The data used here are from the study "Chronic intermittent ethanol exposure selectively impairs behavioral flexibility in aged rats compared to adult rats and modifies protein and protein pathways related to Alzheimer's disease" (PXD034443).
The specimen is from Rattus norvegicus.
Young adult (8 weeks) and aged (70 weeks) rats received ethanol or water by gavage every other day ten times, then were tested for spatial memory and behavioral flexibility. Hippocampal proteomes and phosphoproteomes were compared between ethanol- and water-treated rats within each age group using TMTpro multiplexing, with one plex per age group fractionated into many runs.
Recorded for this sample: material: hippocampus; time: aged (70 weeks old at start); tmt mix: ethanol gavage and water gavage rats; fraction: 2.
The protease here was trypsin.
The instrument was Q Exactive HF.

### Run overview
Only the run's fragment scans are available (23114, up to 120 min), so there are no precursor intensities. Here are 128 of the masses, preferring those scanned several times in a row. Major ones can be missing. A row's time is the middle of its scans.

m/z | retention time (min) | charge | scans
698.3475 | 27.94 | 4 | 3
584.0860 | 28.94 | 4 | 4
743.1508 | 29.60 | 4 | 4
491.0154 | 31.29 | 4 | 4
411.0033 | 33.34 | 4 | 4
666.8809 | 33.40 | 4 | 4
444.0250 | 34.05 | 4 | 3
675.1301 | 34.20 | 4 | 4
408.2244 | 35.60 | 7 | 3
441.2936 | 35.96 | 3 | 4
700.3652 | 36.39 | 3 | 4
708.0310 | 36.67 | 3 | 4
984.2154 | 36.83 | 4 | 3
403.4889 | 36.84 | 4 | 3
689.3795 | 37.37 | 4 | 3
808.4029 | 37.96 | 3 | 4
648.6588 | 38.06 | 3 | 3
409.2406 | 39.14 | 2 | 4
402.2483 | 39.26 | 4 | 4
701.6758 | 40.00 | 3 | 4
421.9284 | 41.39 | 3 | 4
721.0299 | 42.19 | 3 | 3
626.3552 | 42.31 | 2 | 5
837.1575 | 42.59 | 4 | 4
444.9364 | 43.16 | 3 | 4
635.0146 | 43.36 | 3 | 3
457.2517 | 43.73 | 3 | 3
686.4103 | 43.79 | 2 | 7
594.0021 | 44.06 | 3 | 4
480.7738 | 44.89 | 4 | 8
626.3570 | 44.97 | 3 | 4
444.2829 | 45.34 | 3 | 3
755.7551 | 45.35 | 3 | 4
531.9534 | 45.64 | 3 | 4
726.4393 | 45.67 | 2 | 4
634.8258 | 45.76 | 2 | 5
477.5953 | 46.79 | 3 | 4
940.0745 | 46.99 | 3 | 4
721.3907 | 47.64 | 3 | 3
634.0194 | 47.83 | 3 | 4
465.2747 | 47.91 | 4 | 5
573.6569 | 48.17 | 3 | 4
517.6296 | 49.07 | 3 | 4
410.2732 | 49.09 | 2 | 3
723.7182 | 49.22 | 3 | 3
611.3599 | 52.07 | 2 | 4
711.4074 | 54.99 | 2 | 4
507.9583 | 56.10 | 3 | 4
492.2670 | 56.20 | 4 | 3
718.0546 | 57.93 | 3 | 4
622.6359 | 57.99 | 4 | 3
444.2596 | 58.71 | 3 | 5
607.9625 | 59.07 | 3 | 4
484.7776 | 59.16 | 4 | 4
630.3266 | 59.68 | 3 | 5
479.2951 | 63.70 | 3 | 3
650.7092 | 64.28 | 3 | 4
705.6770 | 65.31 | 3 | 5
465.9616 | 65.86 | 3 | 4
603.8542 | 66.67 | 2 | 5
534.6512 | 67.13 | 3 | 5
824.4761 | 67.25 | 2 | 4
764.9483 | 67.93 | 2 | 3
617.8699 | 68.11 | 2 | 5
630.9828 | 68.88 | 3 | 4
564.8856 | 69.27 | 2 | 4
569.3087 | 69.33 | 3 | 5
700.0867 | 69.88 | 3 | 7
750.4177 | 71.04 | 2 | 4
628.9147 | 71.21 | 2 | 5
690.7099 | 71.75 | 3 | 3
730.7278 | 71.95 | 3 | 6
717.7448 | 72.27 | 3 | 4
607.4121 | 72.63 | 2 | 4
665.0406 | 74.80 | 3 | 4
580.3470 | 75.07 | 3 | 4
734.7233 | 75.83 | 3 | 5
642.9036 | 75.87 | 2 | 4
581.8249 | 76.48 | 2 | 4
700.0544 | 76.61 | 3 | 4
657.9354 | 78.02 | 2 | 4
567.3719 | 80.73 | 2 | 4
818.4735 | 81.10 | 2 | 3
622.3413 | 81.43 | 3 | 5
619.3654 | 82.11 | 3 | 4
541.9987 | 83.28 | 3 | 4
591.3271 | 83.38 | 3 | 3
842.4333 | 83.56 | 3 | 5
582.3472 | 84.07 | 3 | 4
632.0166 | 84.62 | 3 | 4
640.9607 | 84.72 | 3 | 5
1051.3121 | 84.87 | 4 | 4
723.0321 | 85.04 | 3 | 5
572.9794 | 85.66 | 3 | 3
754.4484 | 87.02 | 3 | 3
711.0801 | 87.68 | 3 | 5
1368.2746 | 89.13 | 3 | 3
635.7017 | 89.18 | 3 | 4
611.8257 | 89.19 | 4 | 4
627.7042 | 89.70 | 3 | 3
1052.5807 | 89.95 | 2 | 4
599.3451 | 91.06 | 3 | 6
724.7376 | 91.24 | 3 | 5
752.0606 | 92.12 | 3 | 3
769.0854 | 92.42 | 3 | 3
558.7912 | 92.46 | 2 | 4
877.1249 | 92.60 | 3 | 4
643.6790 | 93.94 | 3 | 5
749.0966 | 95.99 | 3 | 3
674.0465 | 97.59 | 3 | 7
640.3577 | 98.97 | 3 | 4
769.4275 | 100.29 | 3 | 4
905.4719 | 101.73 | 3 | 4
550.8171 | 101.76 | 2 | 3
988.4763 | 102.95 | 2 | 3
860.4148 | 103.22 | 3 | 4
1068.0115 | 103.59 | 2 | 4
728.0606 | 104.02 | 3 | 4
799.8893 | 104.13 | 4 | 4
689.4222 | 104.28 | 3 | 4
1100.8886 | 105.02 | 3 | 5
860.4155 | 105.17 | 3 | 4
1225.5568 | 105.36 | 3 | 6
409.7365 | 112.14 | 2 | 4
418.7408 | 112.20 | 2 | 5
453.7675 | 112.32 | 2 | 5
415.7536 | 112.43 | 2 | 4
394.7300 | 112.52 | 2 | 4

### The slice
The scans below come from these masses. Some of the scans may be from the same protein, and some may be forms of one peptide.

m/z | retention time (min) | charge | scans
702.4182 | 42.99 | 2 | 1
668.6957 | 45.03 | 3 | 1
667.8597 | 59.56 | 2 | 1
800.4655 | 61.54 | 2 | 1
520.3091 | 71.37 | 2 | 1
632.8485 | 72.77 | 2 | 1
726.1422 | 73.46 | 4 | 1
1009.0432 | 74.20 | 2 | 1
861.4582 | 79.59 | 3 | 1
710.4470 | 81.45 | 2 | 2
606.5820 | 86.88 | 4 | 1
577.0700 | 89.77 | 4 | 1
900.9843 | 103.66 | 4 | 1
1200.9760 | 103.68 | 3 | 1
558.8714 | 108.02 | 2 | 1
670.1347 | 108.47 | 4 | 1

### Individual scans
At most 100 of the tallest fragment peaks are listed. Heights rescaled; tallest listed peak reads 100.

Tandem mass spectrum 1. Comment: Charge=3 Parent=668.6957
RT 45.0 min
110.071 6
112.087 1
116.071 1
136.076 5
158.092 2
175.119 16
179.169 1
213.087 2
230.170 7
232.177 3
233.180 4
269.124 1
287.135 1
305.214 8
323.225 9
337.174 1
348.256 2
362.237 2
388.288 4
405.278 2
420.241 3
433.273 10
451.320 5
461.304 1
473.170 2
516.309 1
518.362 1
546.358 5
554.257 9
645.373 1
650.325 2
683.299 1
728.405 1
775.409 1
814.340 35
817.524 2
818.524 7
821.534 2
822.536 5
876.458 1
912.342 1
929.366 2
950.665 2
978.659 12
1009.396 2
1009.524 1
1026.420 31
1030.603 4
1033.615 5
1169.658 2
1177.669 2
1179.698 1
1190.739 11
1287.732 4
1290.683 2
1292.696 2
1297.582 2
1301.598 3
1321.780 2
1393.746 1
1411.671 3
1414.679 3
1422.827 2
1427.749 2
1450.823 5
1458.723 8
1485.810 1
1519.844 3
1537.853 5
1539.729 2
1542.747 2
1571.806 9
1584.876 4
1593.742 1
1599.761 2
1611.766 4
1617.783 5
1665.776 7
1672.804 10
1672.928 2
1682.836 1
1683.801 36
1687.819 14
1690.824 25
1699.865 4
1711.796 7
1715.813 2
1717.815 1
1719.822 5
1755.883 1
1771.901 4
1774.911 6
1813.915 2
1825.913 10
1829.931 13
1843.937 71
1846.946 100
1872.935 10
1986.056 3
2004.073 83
Assignment: (+304.21)-QIK(+304.21)PDMESYER, probability 99%
Source protein: Pre-mRNA-splicing factor SYF2 (Syf2, Q4QRB2)
Explained peaks:
* 175.119 = y1
* 554.257 = y4
* 683.299 = y5
* 814.340 = y6
* 929.366 = y7
* 1026.420 = y8
* 1458.723 = y9
* 1571.806 = y10
* 433.273 = b1
* 546.358 = b2
* 978.659 = b3
* 1190.739 = b5
* 1321.780 = b6
* 1450.823 = b7
* 1537.853 = b8
* 158.092 = y1-NH3
* 287.135 = y2-NH3
* 912.342 = y7-NH3
* 1009.396 = y8-NH3
* 1519.844 = b8-H2O
* 405.278 = a1
* 518.362 = a2
* 950.665 = a3
* 1422.827 = a7
* 2004.073 = prec
* 473.170 = PDME internal
* 112.087 = immonium R-NH3
* 136.076 = immonium Y
* 305.214 = whole tag

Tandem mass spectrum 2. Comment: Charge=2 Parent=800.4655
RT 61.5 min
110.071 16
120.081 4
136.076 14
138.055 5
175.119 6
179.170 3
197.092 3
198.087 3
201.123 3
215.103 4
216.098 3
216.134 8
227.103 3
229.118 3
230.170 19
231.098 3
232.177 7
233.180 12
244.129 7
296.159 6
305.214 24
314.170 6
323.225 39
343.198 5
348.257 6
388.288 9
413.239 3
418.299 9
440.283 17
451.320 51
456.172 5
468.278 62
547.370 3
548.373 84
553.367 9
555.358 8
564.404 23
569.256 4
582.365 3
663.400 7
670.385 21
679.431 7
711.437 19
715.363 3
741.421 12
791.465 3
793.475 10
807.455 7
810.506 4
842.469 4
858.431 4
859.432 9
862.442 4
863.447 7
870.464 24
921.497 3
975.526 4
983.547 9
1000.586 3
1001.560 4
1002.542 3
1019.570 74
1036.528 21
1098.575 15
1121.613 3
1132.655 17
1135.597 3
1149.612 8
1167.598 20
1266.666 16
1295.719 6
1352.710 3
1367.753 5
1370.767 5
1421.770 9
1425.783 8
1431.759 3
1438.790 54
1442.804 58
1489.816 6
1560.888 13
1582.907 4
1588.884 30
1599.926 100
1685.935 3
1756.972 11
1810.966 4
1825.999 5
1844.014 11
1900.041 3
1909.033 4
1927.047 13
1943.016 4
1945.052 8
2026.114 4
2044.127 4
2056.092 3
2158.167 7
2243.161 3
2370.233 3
Assignment: (+304.21)-YLPENDLK(+304.21), probability 99%
Source protein: Serine/threonine-protein phosphatase 6 catalytic subunit (Ppp6c, Q64620)
Explained peaks:
* 451.320 = y1
* 564.404 = y2
* 679.431 = y3
* 793.475 = y4
* 1019.570 = y6
* 1132.655 = y7
* 468.278 = b1
* 807.455 = b4
* 921.497 = b5
* 1036.528 = b6
* 1149.612 = b7
* 1001.560 = y6-H2O
* 1002.542 = y6-NH3
* 440.283 = a1
* 553.367 = a2
* 1121.613 = a7
* 791.465 = prec-H2O++
* 1599.926 = prec
* 456.172 = PEND internal
* 569.256 = PENDL internal
* 136.076 = immonium Y
* 305.214 = whole tag

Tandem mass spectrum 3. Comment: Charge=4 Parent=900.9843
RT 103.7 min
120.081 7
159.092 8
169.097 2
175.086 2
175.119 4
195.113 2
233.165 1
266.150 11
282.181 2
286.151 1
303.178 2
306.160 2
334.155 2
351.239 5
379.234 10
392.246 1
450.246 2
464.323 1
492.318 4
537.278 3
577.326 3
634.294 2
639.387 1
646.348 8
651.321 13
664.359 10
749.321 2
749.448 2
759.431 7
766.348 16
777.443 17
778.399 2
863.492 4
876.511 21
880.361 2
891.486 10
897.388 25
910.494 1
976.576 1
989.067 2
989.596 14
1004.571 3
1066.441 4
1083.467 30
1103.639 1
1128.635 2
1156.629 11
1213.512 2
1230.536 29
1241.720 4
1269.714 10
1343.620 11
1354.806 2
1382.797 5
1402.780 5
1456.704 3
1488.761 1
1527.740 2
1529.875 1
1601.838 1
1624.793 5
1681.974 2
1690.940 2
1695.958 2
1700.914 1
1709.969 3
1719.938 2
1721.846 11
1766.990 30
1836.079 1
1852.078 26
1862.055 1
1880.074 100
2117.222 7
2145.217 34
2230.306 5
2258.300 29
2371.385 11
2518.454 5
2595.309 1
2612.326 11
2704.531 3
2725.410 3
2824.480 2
Assignment: (+304.21)-SGQSLVLPC(+57.02)RPPIGLPPAIIFWMDNSFQR, probability 99%
Source protein: Neuronal cell adhesion molecule (Nrcam, P97686)
Explained peaks:
* 175.119 = y1
* 303.178 = y2
* 450.246 = y3
* 537.278 = y4
* 651.321 = y5
* 766.348 = y6
* 897.388 = y7
* 1083.467 = y8
* 1230.536 = y9
* 1343.620 = y10
* 1456.704 = y11
* 1527.740 = y12
* 1624.793 = y13
* 1721.846 = y14
* 2612.326 = y22
* 2725.410 = y23
* 2824.480 = y24
* 392.246 = b1
* 577.326 = b3
* 664.359 = b4
* 777.443 = b5
* 876.511 = b6
* 989.596 = b7
* 1402.780 = b10
* 1709.969 = b13
* 1766.990 = b14
* 1880.074 = b15
* 989.067 = b16++
* 2145.217 = b18
* 2258.300 = b19
* 2371.385 = b20
* 2518.454 = b21
* 2704.531 = b22
* 286.151 = y2-NH3
* 634.294 = y5-NH3
* 749.321 = y6-NH3
* 880.361 = y7-NH3
* 1066.441 = y8-NH3
* 1213.512 = y9-NH3
* 2595.309 = y22-NH3
* 646.348 = b4-H2O
* 759.431 = b5-H2O
* 1862.055 = b15-H2O
* 749.448 = a5
* 1681.974 = a13
* 1852.078 = a15
* 2117.222 = a18
* 2230.306 = a19
* 169.097 = PA internal
* 195.113 = PP internal
* 266.150 = PPA internal
* 282.181 = PAI internal
* 306.160 = FW-CO internal
* 334.155 = FW internal
* 379.234 = LPPA internal
* 492.318 = PPAII internal
* 639.387 = PPAIIF internal
* 120.081 = immonium F
* 159.092 = immonium W

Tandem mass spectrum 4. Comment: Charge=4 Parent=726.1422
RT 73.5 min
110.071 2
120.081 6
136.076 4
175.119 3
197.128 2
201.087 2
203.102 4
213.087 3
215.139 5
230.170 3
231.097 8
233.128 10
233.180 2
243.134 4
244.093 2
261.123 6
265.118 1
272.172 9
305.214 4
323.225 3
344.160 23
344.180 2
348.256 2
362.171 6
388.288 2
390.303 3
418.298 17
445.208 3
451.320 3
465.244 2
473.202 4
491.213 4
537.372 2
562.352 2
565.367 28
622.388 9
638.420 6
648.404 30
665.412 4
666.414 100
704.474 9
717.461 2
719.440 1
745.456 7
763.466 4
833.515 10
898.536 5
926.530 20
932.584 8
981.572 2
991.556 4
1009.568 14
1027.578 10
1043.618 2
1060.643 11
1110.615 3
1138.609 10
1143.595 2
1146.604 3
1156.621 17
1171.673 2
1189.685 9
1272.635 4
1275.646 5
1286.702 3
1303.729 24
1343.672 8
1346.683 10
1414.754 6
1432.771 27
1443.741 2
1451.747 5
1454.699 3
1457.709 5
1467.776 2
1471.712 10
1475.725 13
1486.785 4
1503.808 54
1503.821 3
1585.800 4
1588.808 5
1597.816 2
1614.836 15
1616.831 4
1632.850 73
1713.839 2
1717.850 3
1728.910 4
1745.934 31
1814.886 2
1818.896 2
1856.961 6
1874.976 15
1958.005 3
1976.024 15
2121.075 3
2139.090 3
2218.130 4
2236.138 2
Assignment: (+304.21)-LFTPYTEIEAENEQVEK(+304.21)PR, probability 99%
Source protein: Rab proteins geranylgeranyltransferase component A 1 (Chm, P37727)
Explained peaks:
* 175.119 = y1
* 272.172 = y2
* 704.474 = y3
* 833.515 = y4
* 932.584 = y5
* 1060.643 = y6
* 1189.685 = y7
* 1303.729 = y8
* 1432.771 = y9
* 1503.808 = y10
* 1632.850 = y11
* 1745.934 = y12
* 1874.976 = y13
* 1976.024 = y14
* 2139.090 = y15
* 2236.138 = y16
* 418.298 = b1
* 565.367 = b2
* 666.414 = b3
* 763.466 = b4
* 926.530 = b5
* 1027.578 = b6
* 1156.621 = b7
* 1043.618 = y6-NH3
* 1171.673 = y7-H2O
* 1286.702 = y8-NH3
* 1414.754 = y9-H2O
* 1486.785 = y10-NH3
* 1614.836 = y11-H2O
* 1728.910 = y12-NH3
* 1856.961 = y13-H2O
* 1958.005 = y14-H2O
* 2121.075 = y15-H2O
* 2218.130 = y16-H2O
* 648.404 = b3-H2O
* 745.456 = b4-H2O
* 1009.568 = b6-H2O
* 1138.609 = b7-H2O
* 390.303 = a1
* 537.372 = a2
* 638.420 = a3
* 898.536 = a5
* 201.087 = EA internal
* 203.102 = TE-CO internal
* 213.087 = TE-H2O internal
* 215.139 = EI-CO internal
* 231.097 = TE internal
* 233.128 = PY-CO internal
* 243.134 = EI internal
* 244.093 = EN internal
* 261.123 = PY internal
* 265.118 = YT internal
* 344.160 = TPY-H2O internal
* 344.180 = TEI internal
* 362.171 = TPY internal
* 491.213 = PYTE internal
* 562.352 = EK(+304.21) internal
* 120.081 = immonium F
* 136.076 = immonium Y
* 305.214 = whole tag

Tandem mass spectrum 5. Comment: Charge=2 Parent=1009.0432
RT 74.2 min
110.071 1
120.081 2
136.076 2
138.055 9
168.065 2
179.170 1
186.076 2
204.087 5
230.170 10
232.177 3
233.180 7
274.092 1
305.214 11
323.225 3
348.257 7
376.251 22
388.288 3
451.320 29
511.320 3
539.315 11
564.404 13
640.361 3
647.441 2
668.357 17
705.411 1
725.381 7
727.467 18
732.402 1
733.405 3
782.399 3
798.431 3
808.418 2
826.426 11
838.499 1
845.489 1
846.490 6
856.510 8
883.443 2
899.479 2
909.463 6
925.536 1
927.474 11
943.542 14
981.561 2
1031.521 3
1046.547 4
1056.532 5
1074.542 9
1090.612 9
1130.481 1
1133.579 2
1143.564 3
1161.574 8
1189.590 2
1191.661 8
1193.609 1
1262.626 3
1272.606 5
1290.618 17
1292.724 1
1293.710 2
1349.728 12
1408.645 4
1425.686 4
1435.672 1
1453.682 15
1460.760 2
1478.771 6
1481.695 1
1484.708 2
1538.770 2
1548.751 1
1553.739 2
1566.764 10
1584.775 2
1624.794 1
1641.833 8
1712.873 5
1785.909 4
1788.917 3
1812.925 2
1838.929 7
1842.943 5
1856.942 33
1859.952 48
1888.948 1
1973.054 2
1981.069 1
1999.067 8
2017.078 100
Assignment: (+304.21)-AYEGTTFSEYLK(+304.21), probability 99%
Source protein: Rab proteins geranylgeranyltransferase component A 1 (Chm, P37727)
Explained peaks:
* 451.320 = y1
* 564.404 = y2
* 727.467 = y3
* 856.510 = y4
* 943.542 = y5
* 1090.612 = y6
* 1191.661 = y7
* 1349.728 = y9
* 1478.771 = y10
* 1641.833 = y11
* 376.251 = b1
* 539.315 = b2
* 668.357 = b3
* 725.381 = b4
* 826.426 = b5
* 927.474 = b6
* 1074.542 = b7
* 1161.574 = b8
* 1290.618 = b9
* 1453.682 = b10
* 1566.764 = b11
* 838.499 = y4-H2O
* 925.536 = y5-H2O
* 1460.760 = y10-H2O
* 1624.794 = y11-NH3
* 808.418 = b5-H2O
* 909.463 = b6-H2O
* 1056.532 = b7-H2O
* 1143.564 = b8-H2O
* 1272.606 = b9-H2O
* 1435.672 = b10-H2O
* 1548.751 = b11-H2O
* 348.257 = a1
* 511.320 = a2
* 640.361 = a3
* 798.431 = a5
* 899.479 = a6
* 1046.547 = a7
* 1133.579 = a8
* 1262.626 = a9
* 1425.686 = a10
* 1538.770 = a11
* 2017.078 = prec
* 120.081 = immonium F
* 136.076 = immonium Y
* 305.214 = whole tag

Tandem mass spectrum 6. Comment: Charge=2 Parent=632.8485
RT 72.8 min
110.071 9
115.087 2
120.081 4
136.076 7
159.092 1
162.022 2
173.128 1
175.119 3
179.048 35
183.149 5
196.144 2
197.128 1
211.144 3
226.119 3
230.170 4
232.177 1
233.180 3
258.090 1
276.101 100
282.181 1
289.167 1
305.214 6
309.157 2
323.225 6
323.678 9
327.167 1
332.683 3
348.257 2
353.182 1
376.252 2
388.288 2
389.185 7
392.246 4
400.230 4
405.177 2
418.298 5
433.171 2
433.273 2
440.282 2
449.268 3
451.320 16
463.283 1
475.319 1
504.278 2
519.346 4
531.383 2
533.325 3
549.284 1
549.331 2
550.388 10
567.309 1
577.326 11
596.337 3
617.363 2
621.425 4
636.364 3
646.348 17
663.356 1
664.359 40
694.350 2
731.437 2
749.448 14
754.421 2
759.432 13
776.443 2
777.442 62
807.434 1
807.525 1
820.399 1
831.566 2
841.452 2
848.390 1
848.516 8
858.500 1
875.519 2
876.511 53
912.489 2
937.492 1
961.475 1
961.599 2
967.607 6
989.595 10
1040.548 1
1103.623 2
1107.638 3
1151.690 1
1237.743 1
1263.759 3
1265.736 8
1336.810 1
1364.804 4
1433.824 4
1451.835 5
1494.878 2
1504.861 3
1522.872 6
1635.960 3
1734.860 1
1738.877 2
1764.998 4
Relative to scan 3, this peptide measures about 2336.23 Da lighter. The peaks in common include scan 3's b1, b3, b4, b5, b6 and b7. Moved by the same mass: scan 3's y22 to 276.101 (y2 here), y23 to 389.185 (y3 here).
Assignment: (+304.21)-SGQSLVLPC(+57.02), probability 99%
Source protein: Neuronal cell adhesion molecule (Nrcam, P97686)
Explained peaks:
* 179.048 = y1
* 276.101 = y2
* 389.185 = y3
* 392.246 = b1
* 449.268 = b2
* 577.326 = b3
* 664.359 = b4
* 777.442 = b5
* 876.511 = b6
* 989.595 = b7
* 258.090 = y2-H2O
* 646.348 = b4-H2O
* 759.432 = b5-H2O
* 858.500 = b6-H2O
* 549.331 = a3
* 636.364 = a4
* 749.448 = a5
* 848.516 = a6
* 961.599 = a7
* 183.149 = LP-CO internal
* 211.144 = LP internal
* 305.214 = whole tag

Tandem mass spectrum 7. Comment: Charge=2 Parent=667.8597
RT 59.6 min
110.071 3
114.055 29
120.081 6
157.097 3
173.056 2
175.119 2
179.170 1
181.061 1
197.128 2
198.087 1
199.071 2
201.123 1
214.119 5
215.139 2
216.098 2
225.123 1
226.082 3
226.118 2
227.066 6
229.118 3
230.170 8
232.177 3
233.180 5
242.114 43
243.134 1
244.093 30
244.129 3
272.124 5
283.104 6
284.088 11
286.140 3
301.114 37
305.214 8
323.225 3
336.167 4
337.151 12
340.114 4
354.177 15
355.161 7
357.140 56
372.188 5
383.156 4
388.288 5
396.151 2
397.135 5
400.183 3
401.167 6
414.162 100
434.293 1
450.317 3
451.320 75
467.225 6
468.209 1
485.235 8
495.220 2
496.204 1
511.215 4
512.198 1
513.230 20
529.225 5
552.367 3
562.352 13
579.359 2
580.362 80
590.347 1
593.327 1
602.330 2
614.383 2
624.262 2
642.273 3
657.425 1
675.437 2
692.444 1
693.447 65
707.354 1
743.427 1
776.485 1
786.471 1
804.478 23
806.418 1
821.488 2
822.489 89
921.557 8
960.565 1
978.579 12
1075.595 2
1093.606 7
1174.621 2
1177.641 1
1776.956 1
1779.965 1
Assignment: (+42.01)-AQDGVELEK(+304.21), probability 99%
Source protein: Shiftless antiviral inhibitor of ribosomal frameshifting protein homolog (Shfl, Q5RJN4)
Explained peaks:
* 451.320 = y1
* 580.362 = y2
* 693.447 = y3
* 822.489 = y4
* 921.557 = y5
* 978.579 = y6
* 1093.606 = y7
* 114.055 = b1
* 242.114 = b2
* 357.140 = b3
* 414.162 = b4
* 513.230 = b5
* 642.273 = b6
* 434.293 = y1-NH3
* 562.352 = y2-H2O
* 675.437 = y3-H2O
* 804.478 = y4-H2O
* 960.565 = y6-H2O
* 1075.595 = y7-H2O
* 602.330 = y8-H2O++
* 340.114 = b3-NH3
* 396.151 = b4-H2O
* 397.135 = b4-NH3
* 495.220 = b5-H2O
* 496.204 = b5-NH3
* 624.262 = b6-H2O
* 214.119 = a2
* 485.235 = a5
* 157.097 = GV internal
* 173.056 = DG internal
* 201.123 = VE-CO internal
* 215.139 = EL-CO internal
* 216.098 = QD-CO internal
* 225.123 = EL-H2O internal
* 229.118 = VE internal
* 243.134 = EL internal
* 244.093 = QD internal
* 272.124 = DGV internal
* 286.140 = GVE internal
* 301.114 = QDG internal
* 400.183 = QDGV internal
* 401.167 = DGVE internal
* 305.214 = whole tag

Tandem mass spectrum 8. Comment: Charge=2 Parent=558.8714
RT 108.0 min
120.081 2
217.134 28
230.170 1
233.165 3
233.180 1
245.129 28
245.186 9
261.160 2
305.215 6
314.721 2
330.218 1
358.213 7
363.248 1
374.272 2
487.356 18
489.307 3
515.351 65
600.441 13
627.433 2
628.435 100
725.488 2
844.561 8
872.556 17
Assignment: (+304.21)-PIIPFLL, probability 90%
Source protein: Very-long-chain enoyl-CoA reductase (Tecr, Q64232)
Explained peaks:
* 245.186 = y2
* 489.307 = y4
* 515.351 = b2
* 628.435 = b3
* 725.488 = b4
* 872.556 = b5
* 374.272 = a1
* 487.356 = a2
* 600.441 = a3
* 844.561 = a5
* 217.134 = PF-CO internal
* 233.165 = FL-CO internal
* 245.129 = PF internal
* 261.160 = FL internal
* 358.213 = IPF internal
* 120.081 = immonium F
* 305.215 = whole tag

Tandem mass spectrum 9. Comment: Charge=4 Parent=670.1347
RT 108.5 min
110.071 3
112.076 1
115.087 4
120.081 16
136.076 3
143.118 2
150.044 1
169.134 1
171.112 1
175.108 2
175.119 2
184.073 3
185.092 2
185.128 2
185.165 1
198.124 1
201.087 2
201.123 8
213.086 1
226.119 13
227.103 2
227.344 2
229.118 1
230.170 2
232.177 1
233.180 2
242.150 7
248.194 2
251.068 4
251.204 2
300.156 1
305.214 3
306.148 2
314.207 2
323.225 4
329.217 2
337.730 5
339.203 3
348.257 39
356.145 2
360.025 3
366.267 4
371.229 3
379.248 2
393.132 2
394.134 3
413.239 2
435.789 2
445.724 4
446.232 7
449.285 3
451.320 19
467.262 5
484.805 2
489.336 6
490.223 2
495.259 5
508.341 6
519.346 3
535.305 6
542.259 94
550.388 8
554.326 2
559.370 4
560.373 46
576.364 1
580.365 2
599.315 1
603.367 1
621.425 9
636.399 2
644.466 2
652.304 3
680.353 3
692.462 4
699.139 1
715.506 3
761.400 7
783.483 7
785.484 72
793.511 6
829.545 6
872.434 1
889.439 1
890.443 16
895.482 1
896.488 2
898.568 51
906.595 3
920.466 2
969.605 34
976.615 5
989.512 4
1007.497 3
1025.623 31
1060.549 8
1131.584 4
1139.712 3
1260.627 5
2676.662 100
Assignment: (+304.21)-ETPEEVAAEVLAEVITAAVK(+304.21), probability 90%
Source protein: A-kinase anchor protein 8 (Akap8, Q63014)
Explained peaks:
* 451.320 = y1
* 550.388 = y2
* 621.425 = y3
* 692.462 = y4
* 793.511 = y5
* 906.595 = y6
* 535.305 = b2
* 761.400 = b4
* 890.443 = b5
* 989.512 = b6
* 1060.549 = b7
* 1131.584 = b8
* 1260.627 = b9
* 872.434 = b5-H2O
* 305.214 = whole tag

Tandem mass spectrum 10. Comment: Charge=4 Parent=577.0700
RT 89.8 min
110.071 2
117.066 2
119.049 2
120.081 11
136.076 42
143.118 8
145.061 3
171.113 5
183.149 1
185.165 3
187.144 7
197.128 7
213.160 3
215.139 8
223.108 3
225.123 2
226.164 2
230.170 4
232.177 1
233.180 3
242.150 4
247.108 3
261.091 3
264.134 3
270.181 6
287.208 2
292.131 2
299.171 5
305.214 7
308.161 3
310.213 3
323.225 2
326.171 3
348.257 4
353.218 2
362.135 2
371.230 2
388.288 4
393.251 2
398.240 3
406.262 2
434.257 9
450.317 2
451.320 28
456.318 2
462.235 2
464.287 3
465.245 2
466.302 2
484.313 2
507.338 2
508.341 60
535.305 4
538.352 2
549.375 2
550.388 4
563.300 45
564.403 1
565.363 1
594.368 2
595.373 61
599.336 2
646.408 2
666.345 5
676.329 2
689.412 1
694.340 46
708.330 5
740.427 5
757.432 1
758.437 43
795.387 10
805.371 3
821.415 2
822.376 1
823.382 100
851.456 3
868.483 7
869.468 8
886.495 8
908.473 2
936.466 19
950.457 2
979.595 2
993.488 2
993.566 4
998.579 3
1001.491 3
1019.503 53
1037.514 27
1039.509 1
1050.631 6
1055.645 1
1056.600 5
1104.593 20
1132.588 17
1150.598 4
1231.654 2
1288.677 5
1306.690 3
Assignment: (+304.21)-EEMELTLVGLQYSGK(+304.21), probability 99%
Source protein: ADP-ribosylation factor-like protein 8B (Arl8b, Q66HA6)
Explained peaks:
* 451.320 = y1
* 226.164 = y1++
* 508.341 = y2
* 595.373 = y3
* 758.437 = y4
* 886.495 = y5
* 1056.600 = y7
* 434.257 = b1
* 563.300 = b2
* 694.340 = b3
* 823.382 = b4
* 936.466 = b5
* 1037.514 = b6
* 1150.598 = b7
* 1306.690 = b9
* 740.427 = y4-H2O
* 868.483 = y5-H2O
* 869.468 = y5-NH3
* 676.329 = b3-H2O
* 805.371 = b4-H2O
* 1019.503 = b6-H2O
* 1132.588 = b7-H2O
* 1231.654 = b8-H2O
* 1288.677 = b9-H2O
* 406.262 = a1
* 535.305 = a2
* 666.345 = a3
* 795.387 = a4
* 908.473 = a5
* 117.066 = SG-CO internal
* 143.118 = GL-CO internal
* 145.061 = SG internal
* 171.113 = GL internal
* 185.165 = LV-CO internal
* 187.144 = LT-CO internal
* 197.128 = LT-H2O internal
* 213.160 = LV internal
* 215.139 = LT internal
* 242.150 = LQ internal
* 261.091 = EM internal
* 264.134 = QY-CO internal
* 270.181 = LVG internal
* 292.131 = QY internal
* 299.171 = GLQ internal
* 371.230 = TLVG internal
* 398.240 = VGLQ internal
* 462.235 = GLQY internal
* 136.076 = immonium Y
* 305.214 = whole tag

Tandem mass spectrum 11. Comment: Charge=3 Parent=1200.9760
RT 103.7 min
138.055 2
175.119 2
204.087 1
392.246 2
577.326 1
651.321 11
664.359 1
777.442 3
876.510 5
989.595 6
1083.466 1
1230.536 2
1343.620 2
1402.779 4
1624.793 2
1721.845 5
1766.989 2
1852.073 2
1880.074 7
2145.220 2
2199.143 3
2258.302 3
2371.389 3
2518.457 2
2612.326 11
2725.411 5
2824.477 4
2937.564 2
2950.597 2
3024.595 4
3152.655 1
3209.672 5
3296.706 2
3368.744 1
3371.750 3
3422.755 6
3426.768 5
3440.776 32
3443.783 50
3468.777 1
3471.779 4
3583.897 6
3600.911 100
The same neutral mass as scan 3, in a different charge state and at about the same time. The peaks in common include scan 3's y8, y9, y10, y13, y14, y22, y23 and y24.
Assignment: (+304.21)-SGQSLVLPC(+57.02)RPPIGLPPAIIFWMDNSFQR, probability 99%
Source protein: Neuronal cell adhesion molecule (Nrcam, P97686)
Explained peaks:
* 175.119 = y1
* 651.321 = y5
* 1083.466 = y8
* 1230.536 = y9
* 1343.620 = y10
* 1624.793 = y13
* 1721.845 = y14
* 2199.143 = y19
* 2612.326 = y22
* 2725.411 = y23
* 2824.477 = y24
* 2937.564 = y25
* 3024.595 = y26
* 3152.655 = y27
* 3209.672 = y28
* 392.246 = b1
* 577.326 = b3
* 664.359 = b4
* 777.442 = b5
* 876.510 = b6
* 989.595 = b7
* 1402.779 = b10
* 1766.989 = b14
* 1880.074 = b15
* 2145.220 = b18
* 2258.302 = b19
* 2371.389 = b20
* 2518.457 = b21
* 2950.597 = b24
* 1852.073 = a15
* 3600.911 = prec

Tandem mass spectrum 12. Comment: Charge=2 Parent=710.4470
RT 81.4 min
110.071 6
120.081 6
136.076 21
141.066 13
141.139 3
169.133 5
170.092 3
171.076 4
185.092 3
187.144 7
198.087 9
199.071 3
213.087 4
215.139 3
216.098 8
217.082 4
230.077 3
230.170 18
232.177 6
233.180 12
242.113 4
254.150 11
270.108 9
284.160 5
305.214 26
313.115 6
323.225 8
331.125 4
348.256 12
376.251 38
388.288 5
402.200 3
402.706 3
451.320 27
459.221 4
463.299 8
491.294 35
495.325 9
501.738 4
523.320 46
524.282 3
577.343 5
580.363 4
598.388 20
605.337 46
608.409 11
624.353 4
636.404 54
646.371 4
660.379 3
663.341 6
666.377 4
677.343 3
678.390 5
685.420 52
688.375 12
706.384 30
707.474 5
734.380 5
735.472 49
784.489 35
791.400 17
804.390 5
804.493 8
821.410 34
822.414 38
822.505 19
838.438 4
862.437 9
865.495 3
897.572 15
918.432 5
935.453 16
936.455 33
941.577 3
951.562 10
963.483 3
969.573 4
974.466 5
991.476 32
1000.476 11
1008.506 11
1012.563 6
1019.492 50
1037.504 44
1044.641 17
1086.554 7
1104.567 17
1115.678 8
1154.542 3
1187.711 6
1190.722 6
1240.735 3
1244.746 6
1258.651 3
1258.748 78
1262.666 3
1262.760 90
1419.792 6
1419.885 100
Assignment: (+304.21)-AFIVSFK(+304.21), probability 99%
Source protein: Phosphopantothenate--cysteine ligase (Ppcs, D4A6X7)
Explained peaks:
* 451.320 = y1
* 598.388 = y2
* 685.420 = y3
* 784.489 = y4
* 897.572 = y5
* 1044.641 = y6
* 376.251 = b1
* 523.320 = b2
* 636.404 = b3
* 735.472 = b4
* 822.505 = b5
* 969.573 = b6
* 804.493 = b5-H2O
* 951.562 = b6-H2O
* 348.256 = a1
* 495.325 = a2
* 608.409 = a3
* 707.474 = a4
* 941.577 = a6
* 1419.885 = prec
* 120.081 = immonium F
* 305.214 = whole tag

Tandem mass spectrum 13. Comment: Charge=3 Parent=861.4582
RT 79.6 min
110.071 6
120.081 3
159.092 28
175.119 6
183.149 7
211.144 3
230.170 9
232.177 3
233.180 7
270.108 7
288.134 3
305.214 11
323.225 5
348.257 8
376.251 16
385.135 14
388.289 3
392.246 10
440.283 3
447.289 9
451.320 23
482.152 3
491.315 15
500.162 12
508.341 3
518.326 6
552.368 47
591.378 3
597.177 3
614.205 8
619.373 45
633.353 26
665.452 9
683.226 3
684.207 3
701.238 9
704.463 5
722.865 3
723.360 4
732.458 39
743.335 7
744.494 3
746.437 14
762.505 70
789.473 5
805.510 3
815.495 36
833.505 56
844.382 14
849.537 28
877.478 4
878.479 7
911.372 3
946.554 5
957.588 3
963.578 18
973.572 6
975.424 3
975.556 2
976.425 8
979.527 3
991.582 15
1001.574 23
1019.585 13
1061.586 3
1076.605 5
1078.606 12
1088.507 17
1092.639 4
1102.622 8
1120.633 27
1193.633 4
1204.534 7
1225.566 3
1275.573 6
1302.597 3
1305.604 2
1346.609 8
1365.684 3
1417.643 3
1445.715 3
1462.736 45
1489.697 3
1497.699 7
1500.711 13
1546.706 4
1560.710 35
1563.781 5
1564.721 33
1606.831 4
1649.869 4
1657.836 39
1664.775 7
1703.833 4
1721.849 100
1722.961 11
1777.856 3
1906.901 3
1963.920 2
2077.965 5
Assignment: (+304.21)-SVQLTWTPGDDN(+0.98)NSPITK(+304.21), probability 98%
Source protein: Neuronal cell adhesion molecule (Nrcam, P97686)
Explained peaks:
* 451.320 = y1
* 552.368 = y2
* 665.452 = y3
* 762.505 = y4
* 849.537 = y5
* 963.578 = y6
* 1078.606 = y7
* 1193.633 = y8
* 1365.684 = y10
* 1462.736 = y11
* 1563.781 = y12
* 392.246 = b1
* 491.315 = b2
* 619.373 = b3
* 732.458 = b4
* 833.505 = b5
* 1019.585 = b6
* 1120.633 = b7
* 744.494 = y4-H2O
* 946.554 = y6-NH3
* 1061.586 = y7-NH3
* 1445.715 = y11-NH3
* 722.865 = y11-H2O++
* 723.360 = y11-NH3++
* 815.495 = b5-H2O
* 1001.574 = b6-H2O
* 1102.622 = b7-H2O
* 591.378 = a3
* 704.463 = a4
* 805.510 = a5
* 1092.639 = a7
* 183.149 = PI-CO internal
* 211.144 = PI internal
* 270.108 = PGD internal
* 288.134 = TW internal
* 385.135 = PGDD internal
* 500.162 = PGDDN(+0.98) internal
* 614.205 = PGDDN(+0.98)N internal
* 159.092 = immonium W
* 305.214 = whole tag

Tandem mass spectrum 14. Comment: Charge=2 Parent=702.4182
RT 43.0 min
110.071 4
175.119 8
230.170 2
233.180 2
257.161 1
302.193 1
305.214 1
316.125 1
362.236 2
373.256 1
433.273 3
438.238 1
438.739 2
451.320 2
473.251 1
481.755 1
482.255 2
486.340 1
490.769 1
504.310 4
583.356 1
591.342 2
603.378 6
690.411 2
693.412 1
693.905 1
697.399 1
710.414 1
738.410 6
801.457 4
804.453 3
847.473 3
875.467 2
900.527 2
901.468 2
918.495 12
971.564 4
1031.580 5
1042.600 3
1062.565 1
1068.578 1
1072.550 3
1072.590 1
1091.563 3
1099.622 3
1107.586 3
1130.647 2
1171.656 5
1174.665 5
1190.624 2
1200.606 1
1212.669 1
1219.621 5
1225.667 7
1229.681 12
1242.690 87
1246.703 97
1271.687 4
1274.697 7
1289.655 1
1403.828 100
Assignment: (+304.21)-GAAVSNNIVVR, probability 99%
Source protein: Neuronal cell adhesion molecule (Nrcam, P97686)
Explained peaks:
* 175.119 = y1
* 373.256 = y3
* 486.340 = y4
* 801.457 = y7
* 900.527 = y8
* 971.564 = y9
* 1042.600 = y10
* 362.236 = b1
* 433.273 = b2
* 504.310 = b3
* 603.378 = b4
* 690.411 = b5
* 804.453 = b6
* 918.495 = b7
* 1031.580 = b8
* 1130.647 = b9
* 257.161 = y2-NH3
* 583.356 = y5-NH3
* 697.399 = y6-NH3
* 901.468 = b7-NH3
* 693.412 = prec-H2O++
* 693.905 = prec-NH3++
* 1403.828 = prec
* 305.214 = whole tag

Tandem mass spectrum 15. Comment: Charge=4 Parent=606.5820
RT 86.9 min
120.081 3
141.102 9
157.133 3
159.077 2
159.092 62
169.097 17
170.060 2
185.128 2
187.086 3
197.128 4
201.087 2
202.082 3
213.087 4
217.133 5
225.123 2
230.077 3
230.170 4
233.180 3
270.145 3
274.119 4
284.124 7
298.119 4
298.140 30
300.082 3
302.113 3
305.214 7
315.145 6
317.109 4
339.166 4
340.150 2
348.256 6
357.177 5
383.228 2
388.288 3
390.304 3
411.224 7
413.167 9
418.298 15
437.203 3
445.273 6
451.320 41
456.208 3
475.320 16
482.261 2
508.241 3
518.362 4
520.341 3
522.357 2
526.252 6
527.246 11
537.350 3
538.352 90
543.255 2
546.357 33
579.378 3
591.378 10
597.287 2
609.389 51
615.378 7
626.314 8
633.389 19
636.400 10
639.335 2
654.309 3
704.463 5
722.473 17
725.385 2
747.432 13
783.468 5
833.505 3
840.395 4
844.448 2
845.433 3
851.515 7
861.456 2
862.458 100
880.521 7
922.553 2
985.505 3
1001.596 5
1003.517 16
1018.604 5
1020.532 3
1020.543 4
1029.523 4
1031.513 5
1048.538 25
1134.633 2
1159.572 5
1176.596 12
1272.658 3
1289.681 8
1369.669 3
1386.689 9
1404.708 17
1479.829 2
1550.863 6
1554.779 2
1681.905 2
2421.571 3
Assignment: (+304.21)-LGASNDWQLDPAELASK(+304.21), probability 99%
Source protein: Kynurenine--oxoglutarate transaminase 1 (Kyat1, Q08415)
Explained peaks:
* 451.320 = y1
* 538.352 = y2
* 609.389 = y3
* 722.473 = y4
* 851.515 = y5
* 922.553 = y6
* 1134.633 = y8
* 1003.517 = y16++
* 418.298 = b1
* 475.320 = b2
* 546.357 = b3
* 633.389 = b4
* 747.432 = b5
* 862.458 = b6
* 1048.538 = b7
* 1176.596 = b8
* 1289.681 = b9
* 1404.708 = b10
* 520.341 = y2-H2O
* 591.378 = y3-H2O
* 704.463 = y4-H2O
* 833.505 = y5-H2O
* 1001.596 = y7-H2O
* 615.378 = b4-H2O
* 844.448 = b6-H2O
* 845.433 = b6-NH3
* 1031.513 = b7-NH3
* 1159.572 = b8-NH3
* 1272.658 = b9-NH3
* 1386.689 = b10-H2O
* 1554.779 = b12-H2O
* 390.304 = a1
* 518.362 = a3
* 1020.543 = a7
* 141.102 = PA-CO internal
* 157.133 = LA-CO internal
* 159.077 = AS internal
* 169.097 = PA internal
* 185.128 = LA internal
* 201.087 = AE internal
* 202.082 = SN internal
* 213.087 = DP internal
* 230.077 = ND internal
* 274.119 = DW-CO internal
* 284.124 = DPA internal
* 298.140 = PAE internal
* 302.113 = DW internal
* 315.145 = WQ internal
* 317.109 = SND internal
* 357.177 = QLD internal
* 411.224 = PAEL internal
* 413.167 = DPAE internal
* 482.261 = PAELA internal
* 543.255 = DWQL internal
* 159.092 = immonium W
* 305.214 = whole tag

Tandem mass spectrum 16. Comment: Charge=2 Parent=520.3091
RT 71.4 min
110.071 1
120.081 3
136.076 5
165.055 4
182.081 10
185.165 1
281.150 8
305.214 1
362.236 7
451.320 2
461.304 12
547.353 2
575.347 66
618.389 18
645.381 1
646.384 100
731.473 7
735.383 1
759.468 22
Assignment: (+304.21)-GVNAIVY, probability 99%
Source protein: ADP-ribosylation factor-like protein 8B (Arl8b, Q66HA6)
Explained peaks:
* 182.081 = y1
* 281.150 = y2
* 362.236 = b1
* 461.304 = b2
* 575.347 = b3
* 646.384 = b4
* 759.468 = b5
* 547.353 = a3
* 618.389 = a4
* 731.473 = a5
* 136.076 = immonium Y
* 305.214 = whole tag

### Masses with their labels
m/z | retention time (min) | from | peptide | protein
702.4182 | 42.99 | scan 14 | (+304.21)-GAAVSNNIVVR | Nrcam
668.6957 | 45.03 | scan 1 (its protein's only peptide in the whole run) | (+304.21)-QIK(+304.21)PDMESYER | Syf2 (rests on one peptide)
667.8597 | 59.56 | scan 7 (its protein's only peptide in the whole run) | (+42.01)-AQDGVELEK(+304.21) | Shfl (rests on one peptide)
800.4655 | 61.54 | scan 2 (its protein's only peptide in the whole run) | (+304.21)-YLPENDLK(+304.21) | Ppp6c (rests on one peptide)
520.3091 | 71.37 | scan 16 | (+304.21)-GVNAIVY | Arl8b
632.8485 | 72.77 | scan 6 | (+304.21)-SGQSLVLPC(+57.02) | Nrcam
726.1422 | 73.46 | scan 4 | (+304.21)-LFTPYTEIEAENEQVEK(+304.21)PR | Chm
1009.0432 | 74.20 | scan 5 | (+304.21)-AYEGTTFSEYLK(+304.21) | Chm
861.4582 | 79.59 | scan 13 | (+304.21)-SVQLTWTPGDDN(+0.98)NSPITK(+304.21) | Nrcam
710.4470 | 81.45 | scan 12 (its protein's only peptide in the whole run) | (+304.21)-AFIVSFK(+304.21) | Ppcs (rests on one peptide)
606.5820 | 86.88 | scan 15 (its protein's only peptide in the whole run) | (+304.21)-LGASNDWQLDPAELASK(+304.21) | Kyat1 (rests on one peptide)
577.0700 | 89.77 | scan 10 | (+304.21)-EEMELTLVGLQYSGK(+304.21) | Arl8b
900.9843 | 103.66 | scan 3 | (+304.21)-SGQSLVLPC(+57.02)RPPIGLPPAIIFWMDNSFQR | Nrcam
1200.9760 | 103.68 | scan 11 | (+304.21)-SGQSLVLPC(+57.02)RPPIGLPPAIIFWMDNSFQR | Nrcam
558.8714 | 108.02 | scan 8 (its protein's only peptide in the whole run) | (+304.21)-PIIPFLL | Tecr (rests on one peptide)
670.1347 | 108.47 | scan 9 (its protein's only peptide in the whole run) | (+304.21)-ETPEEVAAEVLAEVITAAVK(+304.21) | Akap8 (rests on one peptide)

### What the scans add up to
- Scans 3, 6, 11, 13 and 14: 4 peptides of Neuronal cell adhesion molecule (Nrcam, P97686). These scans cover residues 130-140, 159-187 and 662-679 of its 1214 residues.
- Scans 4 and 5: 2 peptides of Rab proteins geranylgeranyltransferase component A 1 (Chm, P37727). These scans cover residues 311-322 and 524-542 of its 650 residues.
- Scans 10 and 16: 2 peptides of ADP-ribosylation factor-like protein 8B (Arl8b, Q66HA6). These scans cover residues 19-33 and 88-94 of its 186 residues.